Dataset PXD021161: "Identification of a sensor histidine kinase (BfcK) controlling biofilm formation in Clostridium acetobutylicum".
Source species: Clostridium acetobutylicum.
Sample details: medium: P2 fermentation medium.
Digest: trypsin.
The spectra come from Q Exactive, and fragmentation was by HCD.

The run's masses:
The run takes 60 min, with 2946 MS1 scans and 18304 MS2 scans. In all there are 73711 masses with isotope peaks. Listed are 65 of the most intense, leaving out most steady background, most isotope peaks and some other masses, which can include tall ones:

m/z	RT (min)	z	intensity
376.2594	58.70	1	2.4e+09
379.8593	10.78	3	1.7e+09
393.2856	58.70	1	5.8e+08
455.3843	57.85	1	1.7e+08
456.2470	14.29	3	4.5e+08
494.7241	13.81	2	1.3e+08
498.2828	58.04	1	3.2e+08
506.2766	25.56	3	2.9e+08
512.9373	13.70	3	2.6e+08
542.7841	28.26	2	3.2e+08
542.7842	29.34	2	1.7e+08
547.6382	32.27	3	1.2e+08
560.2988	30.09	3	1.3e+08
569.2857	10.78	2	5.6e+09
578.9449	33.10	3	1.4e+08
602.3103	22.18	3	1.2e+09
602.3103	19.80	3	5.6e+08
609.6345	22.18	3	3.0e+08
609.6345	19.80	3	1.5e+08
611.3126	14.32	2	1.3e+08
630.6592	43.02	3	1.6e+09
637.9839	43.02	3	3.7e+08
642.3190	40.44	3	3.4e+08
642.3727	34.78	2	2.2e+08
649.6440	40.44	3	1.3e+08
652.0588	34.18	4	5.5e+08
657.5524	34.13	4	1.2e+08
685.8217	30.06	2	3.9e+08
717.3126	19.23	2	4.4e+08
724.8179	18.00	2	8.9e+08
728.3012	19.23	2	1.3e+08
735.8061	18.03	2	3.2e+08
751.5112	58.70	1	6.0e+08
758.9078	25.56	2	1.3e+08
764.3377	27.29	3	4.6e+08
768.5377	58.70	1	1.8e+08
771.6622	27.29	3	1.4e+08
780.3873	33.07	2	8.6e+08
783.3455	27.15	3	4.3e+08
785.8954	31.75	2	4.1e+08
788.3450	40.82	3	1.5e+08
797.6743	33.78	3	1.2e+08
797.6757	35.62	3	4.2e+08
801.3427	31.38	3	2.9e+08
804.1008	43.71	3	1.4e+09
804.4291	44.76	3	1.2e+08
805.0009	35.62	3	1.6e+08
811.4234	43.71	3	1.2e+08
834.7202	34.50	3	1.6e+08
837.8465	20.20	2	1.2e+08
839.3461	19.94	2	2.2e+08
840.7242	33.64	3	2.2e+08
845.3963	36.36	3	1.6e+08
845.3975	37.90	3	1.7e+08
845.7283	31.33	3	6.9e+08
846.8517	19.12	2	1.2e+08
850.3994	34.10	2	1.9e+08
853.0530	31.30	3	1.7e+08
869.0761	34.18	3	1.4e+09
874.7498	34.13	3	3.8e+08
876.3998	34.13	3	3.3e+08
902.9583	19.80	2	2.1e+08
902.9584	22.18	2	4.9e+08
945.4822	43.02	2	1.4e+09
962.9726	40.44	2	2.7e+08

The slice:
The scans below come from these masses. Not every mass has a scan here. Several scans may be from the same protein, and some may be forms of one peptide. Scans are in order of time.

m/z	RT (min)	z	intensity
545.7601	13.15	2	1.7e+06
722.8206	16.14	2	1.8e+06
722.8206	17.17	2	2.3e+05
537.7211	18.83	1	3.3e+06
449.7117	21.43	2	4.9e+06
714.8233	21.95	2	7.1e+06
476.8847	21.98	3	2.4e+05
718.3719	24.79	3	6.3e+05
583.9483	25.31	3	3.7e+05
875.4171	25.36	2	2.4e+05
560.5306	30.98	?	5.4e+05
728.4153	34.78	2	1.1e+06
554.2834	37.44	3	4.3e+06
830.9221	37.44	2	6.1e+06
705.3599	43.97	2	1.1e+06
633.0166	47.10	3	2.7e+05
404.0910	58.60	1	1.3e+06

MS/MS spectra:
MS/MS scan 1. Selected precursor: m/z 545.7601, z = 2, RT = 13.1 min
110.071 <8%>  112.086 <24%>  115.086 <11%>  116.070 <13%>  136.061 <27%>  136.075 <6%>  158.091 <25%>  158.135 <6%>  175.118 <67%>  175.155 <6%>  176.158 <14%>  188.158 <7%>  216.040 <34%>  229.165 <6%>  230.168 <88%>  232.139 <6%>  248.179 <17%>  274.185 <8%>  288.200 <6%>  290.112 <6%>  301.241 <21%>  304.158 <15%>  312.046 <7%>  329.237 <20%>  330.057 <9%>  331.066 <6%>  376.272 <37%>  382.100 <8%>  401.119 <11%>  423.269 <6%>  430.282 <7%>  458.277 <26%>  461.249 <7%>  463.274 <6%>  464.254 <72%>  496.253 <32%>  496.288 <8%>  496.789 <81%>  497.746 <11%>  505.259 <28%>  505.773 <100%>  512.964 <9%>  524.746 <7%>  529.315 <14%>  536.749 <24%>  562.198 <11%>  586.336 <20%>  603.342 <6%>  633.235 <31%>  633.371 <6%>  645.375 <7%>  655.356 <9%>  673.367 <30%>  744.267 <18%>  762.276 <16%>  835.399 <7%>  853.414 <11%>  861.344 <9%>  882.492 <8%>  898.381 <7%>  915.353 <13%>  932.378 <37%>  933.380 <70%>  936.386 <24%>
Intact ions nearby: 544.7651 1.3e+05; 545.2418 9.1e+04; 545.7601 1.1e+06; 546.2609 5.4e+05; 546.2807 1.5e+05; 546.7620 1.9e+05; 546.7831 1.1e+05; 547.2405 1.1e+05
Possible identities:
#1 [TMT6plex]-VEAGSY[Phospho]R (prob. 0.99)
Interpreted peaks:
mz,ion
175.118,y1
562.198,y4
633.235,y5
762.276,y6
329.237,b1
458.277,b2
529.315,b3
586.336,b4
673.367,b5
158.091,y1-NH3
401.119,y2-NH3
744.267,y6-H2O
655.356,b5-H2O
898.381,b6-H2O
301.241,a1
430.282,a2
645.375,a5
536.749,prec-H2O^2
112.086,imm. R-NH3
136.075,imm. Y
216.040,imm. Y(ph)
230.168,tag ion

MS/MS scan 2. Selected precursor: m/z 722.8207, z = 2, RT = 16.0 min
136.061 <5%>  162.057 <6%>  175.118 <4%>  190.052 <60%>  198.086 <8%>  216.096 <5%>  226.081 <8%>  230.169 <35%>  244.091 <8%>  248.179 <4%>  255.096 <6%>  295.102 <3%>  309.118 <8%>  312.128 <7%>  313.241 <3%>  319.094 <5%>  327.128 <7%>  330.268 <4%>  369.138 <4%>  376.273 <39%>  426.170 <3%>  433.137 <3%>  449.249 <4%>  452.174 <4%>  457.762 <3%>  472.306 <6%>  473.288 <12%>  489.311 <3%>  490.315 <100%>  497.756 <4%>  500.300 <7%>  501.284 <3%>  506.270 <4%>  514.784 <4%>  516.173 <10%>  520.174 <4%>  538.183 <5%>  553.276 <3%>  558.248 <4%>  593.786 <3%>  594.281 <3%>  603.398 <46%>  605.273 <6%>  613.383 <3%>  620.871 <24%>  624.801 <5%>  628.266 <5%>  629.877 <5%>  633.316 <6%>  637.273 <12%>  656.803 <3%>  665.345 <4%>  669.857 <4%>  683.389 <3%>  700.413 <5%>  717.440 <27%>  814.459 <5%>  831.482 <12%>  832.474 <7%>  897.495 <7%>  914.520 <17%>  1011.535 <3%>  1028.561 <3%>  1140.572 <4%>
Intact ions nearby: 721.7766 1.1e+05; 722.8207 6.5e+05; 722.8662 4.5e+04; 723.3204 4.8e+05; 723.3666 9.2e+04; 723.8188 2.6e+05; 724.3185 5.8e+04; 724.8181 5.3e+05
Possible identities:
#1 [Acetyl]-M[Oxidation]ENT[Phospho]NNINK[TMT6plex] (prob. 0.99)
Interpreted peaks:
mz,ion
376.273,y1
490.315,y2
603.398,y3
717.440,y4
831.482,y5
190.052,b1
319.094,b2
433.137,b3
472.306,y2-H2O
473.288,y2-NH3
700.413,y4-NH3
814.459,y5-NH3
914.520,y6-H3PO4
457.762,y6-H3PO4^2
1028.561,y7-H3PO4
514.784,y7-H3PO4^2
255.096,b2-CH4SO
369.138,b3-CH4SO
516.173,b4-H3PO4
162.057,a1
216.096,internal EN-CO
226.081,internal EN-H2O
244.091,internal EN
230.169,tag ion

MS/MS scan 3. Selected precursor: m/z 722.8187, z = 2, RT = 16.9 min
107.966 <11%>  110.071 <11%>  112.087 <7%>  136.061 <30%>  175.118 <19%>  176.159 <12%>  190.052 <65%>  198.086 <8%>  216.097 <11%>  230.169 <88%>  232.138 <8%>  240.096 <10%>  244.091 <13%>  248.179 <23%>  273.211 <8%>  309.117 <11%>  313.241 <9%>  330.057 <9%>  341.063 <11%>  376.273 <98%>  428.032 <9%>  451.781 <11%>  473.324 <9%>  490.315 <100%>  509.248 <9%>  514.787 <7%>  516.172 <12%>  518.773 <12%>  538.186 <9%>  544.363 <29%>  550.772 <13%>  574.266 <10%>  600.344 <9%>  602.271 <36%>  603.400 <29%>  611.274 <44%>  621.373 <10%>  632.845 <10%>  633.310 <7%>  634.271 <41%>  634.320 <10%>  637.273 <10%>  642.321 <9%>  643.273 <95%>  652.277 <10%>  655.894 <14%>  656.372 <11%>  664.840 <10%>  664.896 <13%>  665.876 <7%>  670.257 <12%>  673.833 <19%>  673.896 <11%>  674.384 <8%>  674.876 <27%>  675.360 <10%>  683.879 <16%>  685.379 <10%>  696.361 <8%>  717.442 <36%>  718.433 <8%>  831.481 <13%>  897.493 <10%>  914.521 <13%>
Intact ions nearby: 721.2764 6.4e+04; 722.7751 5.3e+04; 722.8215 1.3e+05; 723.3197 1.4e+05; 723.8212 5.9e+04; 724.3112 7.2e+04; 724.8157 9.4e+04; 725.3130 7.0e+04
Same precursor as scan 2. Recurring here: scan 2's b1, y1, y2, y3, y4 and y5.
Possible identities:
#1 [Acetyl]-M[Oxidation]ENT[Phospho]NNINK[TMT6plex] (prob. 0.99)
Interpreted peaks:
mz,ion
376.273,y1
490.315,y2
603.400,y3
717.442,y4
831.481,y5
190.052,b1
914.521,y6-H3PO4
514.787,y7-H3PO4^2
516.172,b4-H3PO4
673.833,prec-H3PO4^2
230.169,tag ion

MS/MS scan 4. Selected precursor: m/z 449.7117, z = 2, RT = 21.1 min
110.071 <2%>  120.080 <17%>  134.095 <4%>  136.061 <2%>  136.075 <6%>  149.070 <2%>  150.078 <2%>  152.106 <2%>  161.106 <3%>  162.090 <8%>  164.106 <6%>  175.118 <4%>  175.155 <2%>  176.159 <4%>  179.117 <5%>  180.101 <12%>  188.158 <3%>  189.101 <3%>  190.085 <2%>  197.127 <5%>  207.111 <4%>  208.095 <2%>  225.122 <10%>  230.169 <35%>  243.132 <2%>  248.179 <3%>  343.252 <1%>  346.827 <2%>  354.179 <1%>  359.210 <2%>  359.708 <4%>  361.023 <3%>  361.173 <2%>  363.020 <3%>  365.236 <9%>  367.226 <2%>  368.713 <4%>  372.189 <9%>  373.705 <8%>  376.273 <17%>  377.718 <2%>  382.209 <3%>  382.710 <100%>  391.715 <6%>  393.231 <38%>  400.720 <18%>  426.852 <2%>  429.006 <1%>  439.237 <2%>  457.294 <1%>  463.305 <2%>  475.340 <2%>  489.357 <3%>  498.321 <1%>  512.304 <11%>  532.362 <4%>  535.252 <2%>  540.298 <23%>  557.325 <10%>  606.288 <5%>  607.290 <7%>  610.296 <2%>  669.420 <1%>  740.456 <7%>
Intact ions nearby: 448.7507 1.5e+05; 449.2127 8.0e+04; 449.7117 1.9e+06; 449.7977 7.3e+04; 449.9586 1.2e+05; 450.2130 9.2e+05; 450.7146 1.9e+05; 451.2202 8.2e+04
Possible identities: not identified

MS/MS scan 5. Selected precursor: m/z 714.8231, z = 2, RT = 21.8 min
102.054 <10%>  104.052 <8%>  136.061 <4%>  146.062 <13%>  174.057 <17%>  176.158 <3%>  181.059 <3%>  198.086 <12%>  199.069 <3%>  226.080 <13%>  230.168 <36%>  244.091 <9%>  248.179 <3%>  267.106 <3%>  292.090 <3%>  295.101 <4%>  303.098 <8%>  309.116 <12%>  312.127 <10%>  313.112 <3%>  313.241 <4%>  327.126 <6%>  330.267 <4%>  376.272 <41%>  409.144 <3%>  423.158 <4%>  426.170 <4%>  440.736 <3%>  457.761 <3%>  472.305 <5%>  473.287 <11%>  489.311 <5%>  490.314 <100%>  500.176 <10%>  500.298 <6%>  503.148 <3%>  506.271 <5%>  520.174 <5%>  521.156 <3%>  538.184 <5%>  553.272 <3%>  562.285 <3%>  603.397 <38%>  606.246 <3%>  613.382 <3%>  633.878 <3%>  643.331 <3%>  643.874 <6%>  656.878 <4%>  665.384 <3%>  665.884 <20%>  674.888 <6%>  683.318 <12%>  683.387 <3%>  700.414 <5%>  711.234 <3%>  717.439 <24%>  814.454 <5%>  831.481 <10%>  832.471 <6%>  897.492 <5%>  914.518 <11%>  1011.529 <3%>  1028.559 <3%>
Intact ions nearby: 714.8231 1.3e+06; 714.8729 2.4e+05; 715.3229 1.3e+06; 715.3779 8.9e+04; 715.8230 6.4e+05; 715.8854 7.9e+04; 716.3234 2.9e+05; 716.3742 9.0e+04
Against scan 3, this peptide measures about 15.99 Da lighter. Shared peaks include that scan's y1, y2, y3, y4 and y5. Moved by the same mass: scan 3's b1 to 174.057.
Possible identities:
#1 [Acetyl]-MENT[Phospho]NNINK[TMT6plex] (prob. 0.99)
Interpreted peaks:
mz,ion
376.272,y1
490.314,y2
603.397,y3
717.439,y4
831.481,y5
174.057,b1
303.098,b2
472.305,y2-H2O
473.287,y2-NH3
700.414,y4-NH3
814.454,y5-NH3
914.518,y6-H3PO4
457.761,y6-H3PO4^2
1028.559,y7-H3PO4
500.176,b4-H3PO4
146.062,a1
226.080,internal EN-H2O
244.091,internal EN
102.054,imm. E
104.052,imm. M
230.168,tag ion

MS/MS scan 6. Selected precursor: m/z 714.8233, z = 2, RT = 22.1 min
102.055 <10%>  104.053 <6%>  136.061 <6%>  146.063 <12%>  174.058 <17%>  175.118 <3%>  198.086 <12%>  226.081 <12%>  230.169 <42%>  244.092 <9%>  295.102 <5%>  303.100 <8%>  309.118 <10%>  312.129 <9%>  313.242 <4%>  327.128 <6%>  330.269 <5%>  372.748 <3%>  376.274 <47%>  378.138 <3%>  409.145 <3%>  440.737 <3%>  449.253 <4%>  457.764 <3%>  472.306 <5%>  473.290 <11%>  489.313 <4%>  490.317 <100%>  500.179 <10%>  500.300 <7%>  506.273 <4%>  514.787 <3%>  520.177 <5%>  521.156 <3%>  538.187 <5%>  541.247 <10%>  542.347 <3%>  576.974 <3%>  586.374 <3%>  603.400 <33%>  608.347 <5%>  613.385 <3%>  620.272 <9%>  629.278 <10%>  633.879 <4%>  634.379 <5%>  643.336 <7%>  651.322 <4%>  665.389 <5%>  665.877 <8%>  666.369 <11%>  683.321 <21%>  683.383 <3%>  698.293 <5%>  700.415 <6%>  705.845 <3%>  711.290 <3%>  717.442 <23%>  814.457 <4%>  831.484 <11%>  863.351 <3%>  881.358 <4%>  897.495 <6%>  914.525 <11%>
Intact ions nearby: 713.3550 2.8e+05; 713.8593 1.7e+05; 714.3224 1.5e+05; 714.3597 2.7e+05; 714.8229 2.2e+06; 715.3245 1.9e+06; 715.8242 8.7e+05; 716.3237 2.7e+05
Same precursor as scan 5 and at about the same time. Recurring here: that scan's b1, b2, y1, y2, y3, y4 and y5.
Possible identities:
#1 [Acetyl]-MENT[Phospho]NNINK[TMT6plex] (prob. 0.99)
Interpreted peaks:
mz,ion
376.274,y1
490.317,y2
603.400,y3
717.442,y4
831.484,y5
174.058,b1
303.100,b2
472.306,y2-H2O
473.290,y2-NH3
586.374,y3-NH3
700.415,y4-NH3
814.457,y5-NH3
914.525,y6-H3PO4
457.764,y6-H3PO4^2
514.787,y7-H3PO4^2
500.179,b4-H3PO4
146.063,a1
226.081,internal EN-H2O
244.092,internal EN
102.055,imm. E
104.053,imm. M
230.169,tag ion

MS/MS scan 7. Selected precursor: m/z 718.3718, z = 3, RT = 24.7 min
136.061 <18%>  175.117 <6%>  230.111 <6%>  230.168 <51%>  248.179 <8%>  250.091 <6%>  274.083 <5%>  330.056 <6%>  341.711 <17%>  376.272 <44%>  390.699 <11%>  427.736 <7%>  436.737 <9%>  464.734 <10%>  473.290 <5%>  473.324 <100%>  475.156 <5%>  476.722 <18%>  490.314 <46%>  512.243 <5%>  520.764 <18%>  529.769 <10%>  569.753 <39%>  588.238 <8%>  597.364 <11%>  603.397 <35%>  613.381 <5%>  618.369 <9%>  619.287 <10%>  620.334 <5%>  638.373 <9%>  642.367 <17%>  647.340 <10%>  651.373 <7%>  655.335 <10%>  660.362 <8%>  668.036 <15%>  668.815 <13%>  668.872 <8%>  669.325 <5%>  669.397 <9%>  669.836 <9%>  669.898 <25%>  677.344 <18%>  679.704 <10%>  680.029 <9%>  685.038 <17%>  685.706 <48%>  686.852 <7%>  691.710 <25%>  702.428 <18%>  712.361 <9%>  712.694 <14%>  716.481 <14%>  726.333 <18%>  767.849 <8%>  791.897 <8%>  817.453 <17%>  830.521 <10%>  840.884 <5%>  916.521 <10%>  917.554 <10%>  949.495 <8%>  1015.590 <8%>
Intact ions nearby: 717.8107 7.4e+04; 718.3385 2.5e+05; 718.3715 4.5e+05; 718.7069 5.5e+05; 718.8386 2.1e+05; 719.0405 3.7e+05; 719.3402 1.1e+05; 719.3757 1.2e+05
Possible identities:
#1 [TMT6plex]-VNRT[Phospho]GDADVVDTQPK[TMT6plex] (prob. 0.99)
Interpreted peaks:
mz,ion
376.272,y1
473.324,y2
702.428,y4
817.453,y5
916.521,y6
1015.590,y7
390.699,b4^2
476.722,b6^2
512.243,b7^2
569.753,b8^2
619.287,b9^2
668.815,b10^2
726.333,b11^2
840.884,b13^2
341.711,b4-H3PO4^2
427.736,b6-H3PO4^2
520.764,b8-H3PO4^2
677.344,b11-H3PO4^2
767.849,b12-H2O^2
791.897,b13-H3PO4^2
685.706,prec-H3PO4^3
712.361,prec-H2O^3
712.694,prec-NH3^3
230.111,internal TQ
230.168,tag ion

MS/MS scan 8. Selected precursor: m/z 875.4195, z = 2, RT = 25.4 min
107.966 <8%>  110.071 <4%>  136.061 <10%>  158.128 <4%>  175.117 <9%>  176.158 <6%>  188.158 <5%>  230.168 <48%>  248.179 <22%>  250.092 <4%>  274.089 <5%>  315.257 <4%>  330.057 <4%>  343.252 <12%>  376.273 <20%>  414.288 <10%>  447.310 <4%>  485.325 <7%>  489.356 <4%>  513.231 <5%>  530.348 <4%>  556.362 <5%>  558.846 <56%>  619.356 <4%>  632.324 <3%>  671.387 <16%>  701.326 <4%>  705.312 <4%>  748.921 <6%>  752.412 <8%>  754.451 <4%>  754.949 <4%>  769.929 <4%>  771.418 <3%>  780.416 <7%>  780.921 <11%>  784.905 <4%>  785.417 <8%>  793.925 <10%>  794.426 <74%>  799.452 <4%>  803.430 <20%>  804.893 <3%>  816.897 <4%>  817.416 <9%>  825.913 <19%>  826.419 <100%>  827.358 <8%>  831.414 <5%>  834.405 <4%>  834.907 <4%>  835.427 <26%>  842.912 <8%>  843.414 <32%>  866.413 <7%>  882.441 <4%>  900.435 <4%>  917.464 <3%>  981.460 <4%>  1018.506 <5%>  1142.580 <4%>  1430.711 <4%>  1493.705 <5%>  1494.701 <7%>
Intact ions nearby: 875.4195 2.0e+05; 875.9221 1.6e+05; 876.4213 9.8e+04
Possible identities:
#1 [TMT6plex]-LAAADC[Carbamidomethyl]S[Phospho]ASM[Oxidation]AK[TMT6plex] (prob. 0.95)
Interpreted peaks:
mz,ion
376.273,y1
447.310,y2
752.412,y5
343.252,b1
414.288,b2
485.325,b3
556.362,b4
671.387,b5
831.414,b6
530.348,y3-CH4SO
981.460,y7-H3PO4
900.435,b7-H3PO4
315.257,a1
826.419,prec-H3PO4^2
843.414,prec-CH4SO^2
866.413,prec-H2O^2
230.168,tag ion

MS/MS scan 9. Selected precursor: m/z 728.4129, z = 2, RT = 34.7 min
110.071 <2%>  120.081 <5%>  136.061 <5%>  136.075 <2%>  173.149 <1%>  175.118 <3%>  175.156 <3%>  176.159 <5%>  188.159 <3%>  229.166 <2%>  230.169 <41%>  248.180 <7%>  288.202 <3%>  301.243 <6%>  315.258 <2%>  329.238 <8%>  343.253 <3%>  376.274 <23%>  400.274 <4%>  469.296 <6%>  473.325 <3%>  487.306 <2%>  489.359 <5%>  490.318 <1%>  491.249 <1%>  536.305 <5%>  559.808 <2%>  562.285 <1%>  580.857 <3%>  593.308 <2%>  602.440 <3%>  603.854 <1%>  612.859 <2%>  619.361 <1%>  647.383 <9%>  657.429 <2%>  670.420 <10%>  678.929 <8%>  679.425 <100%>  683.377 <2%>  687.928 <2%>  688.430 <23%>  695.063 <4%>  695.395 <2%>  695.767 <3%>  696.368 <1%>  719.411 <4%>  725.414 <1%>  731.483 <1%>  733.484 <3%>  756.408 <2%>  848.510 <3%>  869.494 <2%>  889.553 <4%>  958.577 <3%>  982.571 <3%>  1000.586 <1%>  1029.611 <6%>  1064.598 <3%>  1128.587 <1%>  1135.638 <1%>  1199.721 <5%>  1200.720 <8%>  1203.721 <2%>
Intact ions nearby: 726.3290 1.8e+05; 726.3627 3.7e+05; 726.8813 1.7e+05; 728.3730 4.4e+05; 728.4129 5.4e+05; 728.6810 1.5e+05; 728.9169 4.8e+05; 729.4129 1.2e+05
Possible identities:
#1 [TMT6plex]-VAS[Phospho]GTEIIK[TMT6plex] (prob. 0.80)
#2 [TMT6plex]-VASGT[Phospho]EIIK[TMT6plex] (prob. 0.10)
Interpreted peaks under the best match:
mz,ion
376.274,y1
489.359,y2
602.440,y3
731.483,y4
889.553,y6
329.238,b1
400.274,b2
958.577,y7-H3PO4
1029.611,y8-H3PO4
469.296,b3-H3PO4
756.408,b6-H3PO4
869.494,b7-H3PO4
982.571,b8-H3PO4
301.243,a1
679.425,prec-H3PO4^2
719.411,prec-H2O^2
230.169,tag ion

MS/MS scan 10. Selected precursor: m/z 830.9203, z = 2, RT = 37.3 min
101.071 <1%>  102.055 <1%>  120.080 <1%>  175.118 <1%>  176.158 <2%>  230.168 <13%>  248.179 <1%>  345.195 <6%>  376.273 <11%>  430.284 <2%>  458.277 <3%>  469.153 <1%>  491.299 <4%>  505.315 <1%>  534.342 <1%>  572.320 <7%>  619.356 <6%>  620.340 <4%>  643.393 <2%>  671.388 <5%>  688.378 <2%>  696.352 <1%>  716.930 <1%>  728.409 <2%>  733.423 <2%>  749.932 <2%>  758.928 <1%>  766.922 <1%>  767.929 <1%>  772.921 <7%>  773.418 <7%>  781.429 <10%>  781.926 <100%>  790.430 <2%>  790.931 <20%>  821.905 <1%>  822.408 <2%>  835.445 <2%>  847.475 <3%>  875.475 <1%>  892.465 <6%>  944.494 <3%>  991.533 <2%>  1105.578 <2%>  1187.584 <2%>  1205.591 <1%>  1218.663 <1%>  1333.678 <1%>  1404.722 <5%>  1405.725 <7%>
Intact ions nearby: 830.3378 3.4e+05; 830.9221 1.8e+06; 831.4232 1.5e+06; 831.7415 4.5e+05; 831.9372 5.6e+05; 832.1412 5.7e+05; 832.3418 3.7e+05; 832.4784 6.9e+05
Possible identities:
#1 [TMT6plex]-DLNVGFS[Phospho]GGEK[TMT6plex] (prob. 0.99)
Interpreted peaks:
mz,ion
376.273,y1
505.315,y2
619.356,y4
345.195,b1
458.277,b2
572.320,b3
671.388,b4
728.409,b5
875.475,b6
688.378,y5-H3PO4
835.445,y6-H3PO4
892.465,y7-H3PO4
991.533,y8-H3PO4
1105.578,y9-H3PO4
1218.663,y10-H3PO4
944.494,b7-H3PO4
1187.584,b10-H3PO4
430.284,a2
643.393,a4
847.475,a6
781.926,prec-H3PO4^2
821.905,prec-H2O^2
822.408,prec-NH3^2
102.055,imm. E
120.080,imm. F
230.168,tag ion

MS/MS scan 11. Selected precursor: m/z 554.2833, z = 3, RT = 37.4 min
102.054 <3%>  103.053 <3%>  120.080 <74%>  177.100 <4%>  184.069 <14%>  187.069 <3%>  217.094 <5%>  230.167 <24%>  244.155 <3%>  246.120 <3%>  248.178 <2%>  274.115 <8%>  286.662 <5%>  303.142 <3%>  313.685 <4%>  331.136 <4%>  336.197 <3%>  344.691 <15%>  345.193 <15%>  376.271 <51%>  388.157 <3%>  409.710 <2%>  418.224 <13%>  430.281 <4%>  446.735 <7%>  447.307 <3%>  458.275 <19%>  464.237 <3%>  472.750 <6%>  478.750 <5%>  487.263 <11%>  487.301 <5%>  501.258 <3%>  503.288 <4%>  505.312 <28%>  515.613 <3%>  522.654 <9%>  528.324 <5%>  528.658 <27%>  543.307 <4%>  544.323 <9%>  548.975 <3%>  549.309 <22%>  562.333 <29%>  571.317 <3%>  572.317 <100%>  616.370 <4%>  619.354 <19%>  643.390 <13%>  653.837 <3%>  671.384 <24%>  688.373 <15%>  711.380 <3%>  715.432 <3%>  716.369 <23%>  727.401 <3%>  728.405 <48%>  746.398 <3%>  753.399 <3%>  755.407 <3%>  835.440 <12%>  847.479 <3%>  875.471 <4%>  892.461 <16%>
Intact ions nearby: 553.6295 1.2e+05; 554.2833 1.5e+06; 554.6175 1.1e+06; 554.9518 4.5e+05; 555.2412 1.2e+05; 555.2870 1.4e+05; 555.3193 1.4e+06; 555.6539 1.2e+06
Same neutral mass as scan 10, in a different charge state and at about the same time. Recurring here: scan 10's b2, b3, b4, b5, b6, y1, y2 and y4.
Possible identities:
#1 [TMT6plex]-DLNVGFS[Phospho]GGEK[TMT6plex] (prob. 0.99)
Interpreted peaks:
mz,ion
376.271,y1
505.312,y2
562.333,y3
619.354,y4
345.193,b1
458.275,b2
572.317,b3
671.384,b4
728.405,b5
875.471,b6
487.301,y2-H2O
244.155,y2-H2O^2
688.373,y5-H3PO4
344.691,y5-H3PO4^2
835.440,y6-H3PO4
418.224,y6-H3PO4^2
892.461,y7-H3PO4
446.735,y7-H3PO4^2
711.380,b5-NH3
430.281,a2
544.323,a3
643.390,a4
847.479,a6
187.069,internal GE
102.054,imm. E
120.080,imm. F
230.167,tag ion

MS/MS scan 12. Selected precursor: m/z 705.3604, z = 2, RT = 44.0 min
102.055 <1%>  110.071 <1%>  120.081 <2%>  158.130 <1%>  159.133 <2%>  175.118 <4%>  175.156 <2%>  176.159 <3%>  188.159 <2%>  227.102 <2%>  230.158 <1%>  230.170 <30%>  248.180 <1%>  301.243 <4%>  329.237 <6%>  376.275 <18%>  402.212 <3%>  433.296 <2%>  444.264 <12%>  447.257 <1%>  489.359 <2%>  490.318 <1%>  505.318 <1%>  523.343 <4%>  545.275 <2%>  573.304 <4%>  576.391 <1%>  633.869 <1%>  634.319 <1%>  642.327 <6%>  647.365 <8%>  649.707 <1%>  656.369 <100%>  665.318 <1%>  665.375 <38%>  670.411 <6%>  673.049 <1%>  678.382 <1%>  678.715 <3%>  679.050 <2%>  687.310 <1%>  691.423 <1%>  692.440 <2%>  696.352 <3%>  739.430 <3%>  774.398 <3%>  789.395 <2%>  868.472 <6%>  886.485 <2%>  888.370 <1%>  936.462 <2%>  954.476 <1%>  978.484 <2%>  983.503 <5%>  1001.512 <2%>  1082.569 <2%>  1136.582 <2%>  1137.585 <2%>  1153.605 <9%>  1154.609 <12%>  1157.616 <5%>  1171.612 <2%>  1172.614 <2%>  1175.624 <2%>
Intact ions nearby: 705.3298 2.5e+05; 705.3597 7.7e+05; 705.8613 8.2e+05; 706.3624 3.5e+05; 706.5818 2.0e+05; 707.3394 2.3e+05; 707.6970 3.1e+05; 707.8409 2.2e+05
Possible identities:
#1 [TMT6plex]-VDES[Phospho]FFK[TMT6plex] (prob. 0.90)
Interpreted peaks:
mz,ion
376.275,y1
523.343,y2
670.411,y3
329.237,b1
444.264,b2
573.304,b3
739.430,y4-H3PO4
868.472,y5-H3PO4
983.503,y6-H3PO4
642.327,b4-H3PO4
789.395,b5-H3PO4
936.462,b6-H3PO4
301.243,a1
656.369,prec-H3PO4^2
696.352,prec-H2O^2
102.055,imm. E
120.081,imm. F
230.170,tag ion

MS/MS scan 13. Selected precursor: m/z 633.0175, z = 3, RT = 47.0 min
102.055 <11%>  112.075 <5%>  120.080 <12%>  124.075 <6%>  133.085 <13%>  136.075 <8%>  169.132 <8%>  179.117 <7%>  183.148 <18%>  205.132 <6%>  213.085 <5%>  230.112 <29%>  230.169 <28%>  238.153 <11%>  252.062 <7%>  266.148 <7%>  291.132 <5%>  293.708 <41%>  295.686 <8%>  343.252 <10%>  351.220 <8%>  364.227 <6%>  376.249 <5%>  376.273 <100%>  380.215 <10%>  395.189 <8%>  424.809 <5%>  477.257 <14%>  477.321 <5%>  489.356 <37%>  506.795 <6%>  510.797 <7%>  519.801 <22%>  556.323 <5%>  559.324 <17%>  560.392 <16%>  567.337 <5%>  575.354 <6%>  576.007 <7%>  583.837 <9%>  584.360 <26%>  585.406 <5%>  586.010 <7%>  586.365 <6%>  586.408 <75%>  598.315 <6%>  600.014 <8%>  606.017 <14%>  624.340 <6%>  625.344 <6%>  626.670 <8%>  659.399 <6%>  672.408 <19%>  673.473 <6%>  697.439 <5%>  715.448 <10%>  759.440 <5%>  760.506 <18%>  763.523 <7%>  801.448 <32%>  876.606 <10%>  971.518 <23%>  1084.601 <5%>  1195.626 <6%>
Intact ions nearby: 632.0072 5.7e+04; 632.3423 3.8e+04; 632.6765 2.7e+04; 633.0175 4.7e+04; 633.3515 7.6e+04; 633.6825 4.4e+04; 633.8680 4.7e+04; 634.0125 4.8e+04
Possible identities:
#1 [TMT6plex]-ISELETS[Phospho]LEPIK[TMT6plex] (prob. 0.55)
#2 [TMT6plex]-ISELET[Phospho]SLEPIK[TMT6plex] (prob. 0.45)
Interpreted peaks under the best match:
mz,ion
376.273,y1
489.356,y2
586.408,y3
293.708,y3^2
715.448,y4
343.252,b1
559.324,b3
672.408,b4
801.448,b5
697.439,y4-H2O
971.518,b7-H3PO4
1084.601,b8-H3PO4
102.055,imm. E
230.169,tag ion

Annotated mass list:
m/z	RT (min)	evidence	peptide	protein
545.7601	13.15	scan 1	[TMT6plex]-VEAGSY[Phospho]R	serS2
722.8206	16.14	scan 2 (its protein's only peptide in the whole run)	[Acetyl]-M[Oxidation]ENT[Phospho]NNINK[TMT6plex]	Oligopeptide ABC transporter, permease component (Q97D38) (rests on one peptide)
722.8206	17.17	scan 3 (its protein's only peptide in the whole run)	[Acetyl]-M[Oxidation]ENT[Phospho]NNINK[TMT6plex]	Oligopeptide ABC transporter, permease component (Q97D38) (rests on one peptide)
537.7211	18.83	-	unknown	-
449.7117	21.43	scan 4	unknown	-
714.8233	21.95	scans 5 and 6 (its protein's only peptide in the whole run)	[Acetyl]-MENT[Phospho]NNINK[TMT6plex]	Oligopeptide ABC transporter, permease component (Q97D38) (rests on one peptide)
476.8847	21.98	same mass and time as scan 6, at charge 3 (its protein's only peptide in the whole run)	[Acetyl]-MENT[Phospho]NNINK[TMT6plex]	Oligopeptide ABC transporter, permease component (Q97D38) (rests on one peptide)
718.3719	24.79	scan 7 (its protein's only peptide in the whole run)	[TMT6plex]-VNRT[Phospho]GDADVVDTQPK[TMT6plex]	Uncharacterized conserved protein, repeats (Q97KX9) (rests on one peptide)
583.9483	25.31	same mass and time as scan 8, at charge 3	[TMT6plex]-LAAADC[Carbamidomethyl]S[Phospho]ASM[Oxidation]AK[TMT6plex]	serS2
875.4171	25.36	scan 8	[TMT6plex]-LAAADC[Carbamidomethyl]S[Phospho]ASM[Oxidation]AK[TMT6plex]	serS2
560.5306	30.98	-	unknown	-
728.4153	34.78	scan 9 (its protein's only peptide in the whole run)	[TMT6plex]-VAS[Phospho]GTEIIK[TMT6plex] (site uncertain)	deoB (rests on one peptide)
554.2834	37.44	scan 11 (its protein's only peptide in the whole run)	[TMT6plex]-DLNVGFS[Phospho]GGEK[TMT6plex]	Iron-regulated ABC transporter ATPase subunit (SufC), VEG296 B.subtilis ortholog (Q97E28) (rests on one peptide)
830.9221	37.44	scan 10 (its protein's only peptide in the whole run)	[TMT6plex]-DLNVGFS[Phospho]GGEK[TMT6plex]	Iron-regulated ABC transporter ATPase subunit (SufC), VEG296 B.subtilis ortholog (Q97E28) (rests on one peptide)
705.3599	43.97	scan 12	[TMT6plex]-VDES[Phospho]FFK[TMT6plex]	serS2
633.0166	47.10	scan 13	[TMT6plex]-ISELETS[Phospho]LEPIK[TMT6plex] (site uncertain)	serS2
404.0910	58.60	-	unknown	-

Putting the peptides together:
- Scans 1, 8, 12 and 13: 4 peptides of Serine--tRNA ligase 2 (serS2, Q97N21). These scans cover residues 68-74, 83-94, 266-272 and 325-336 of its 425 residues.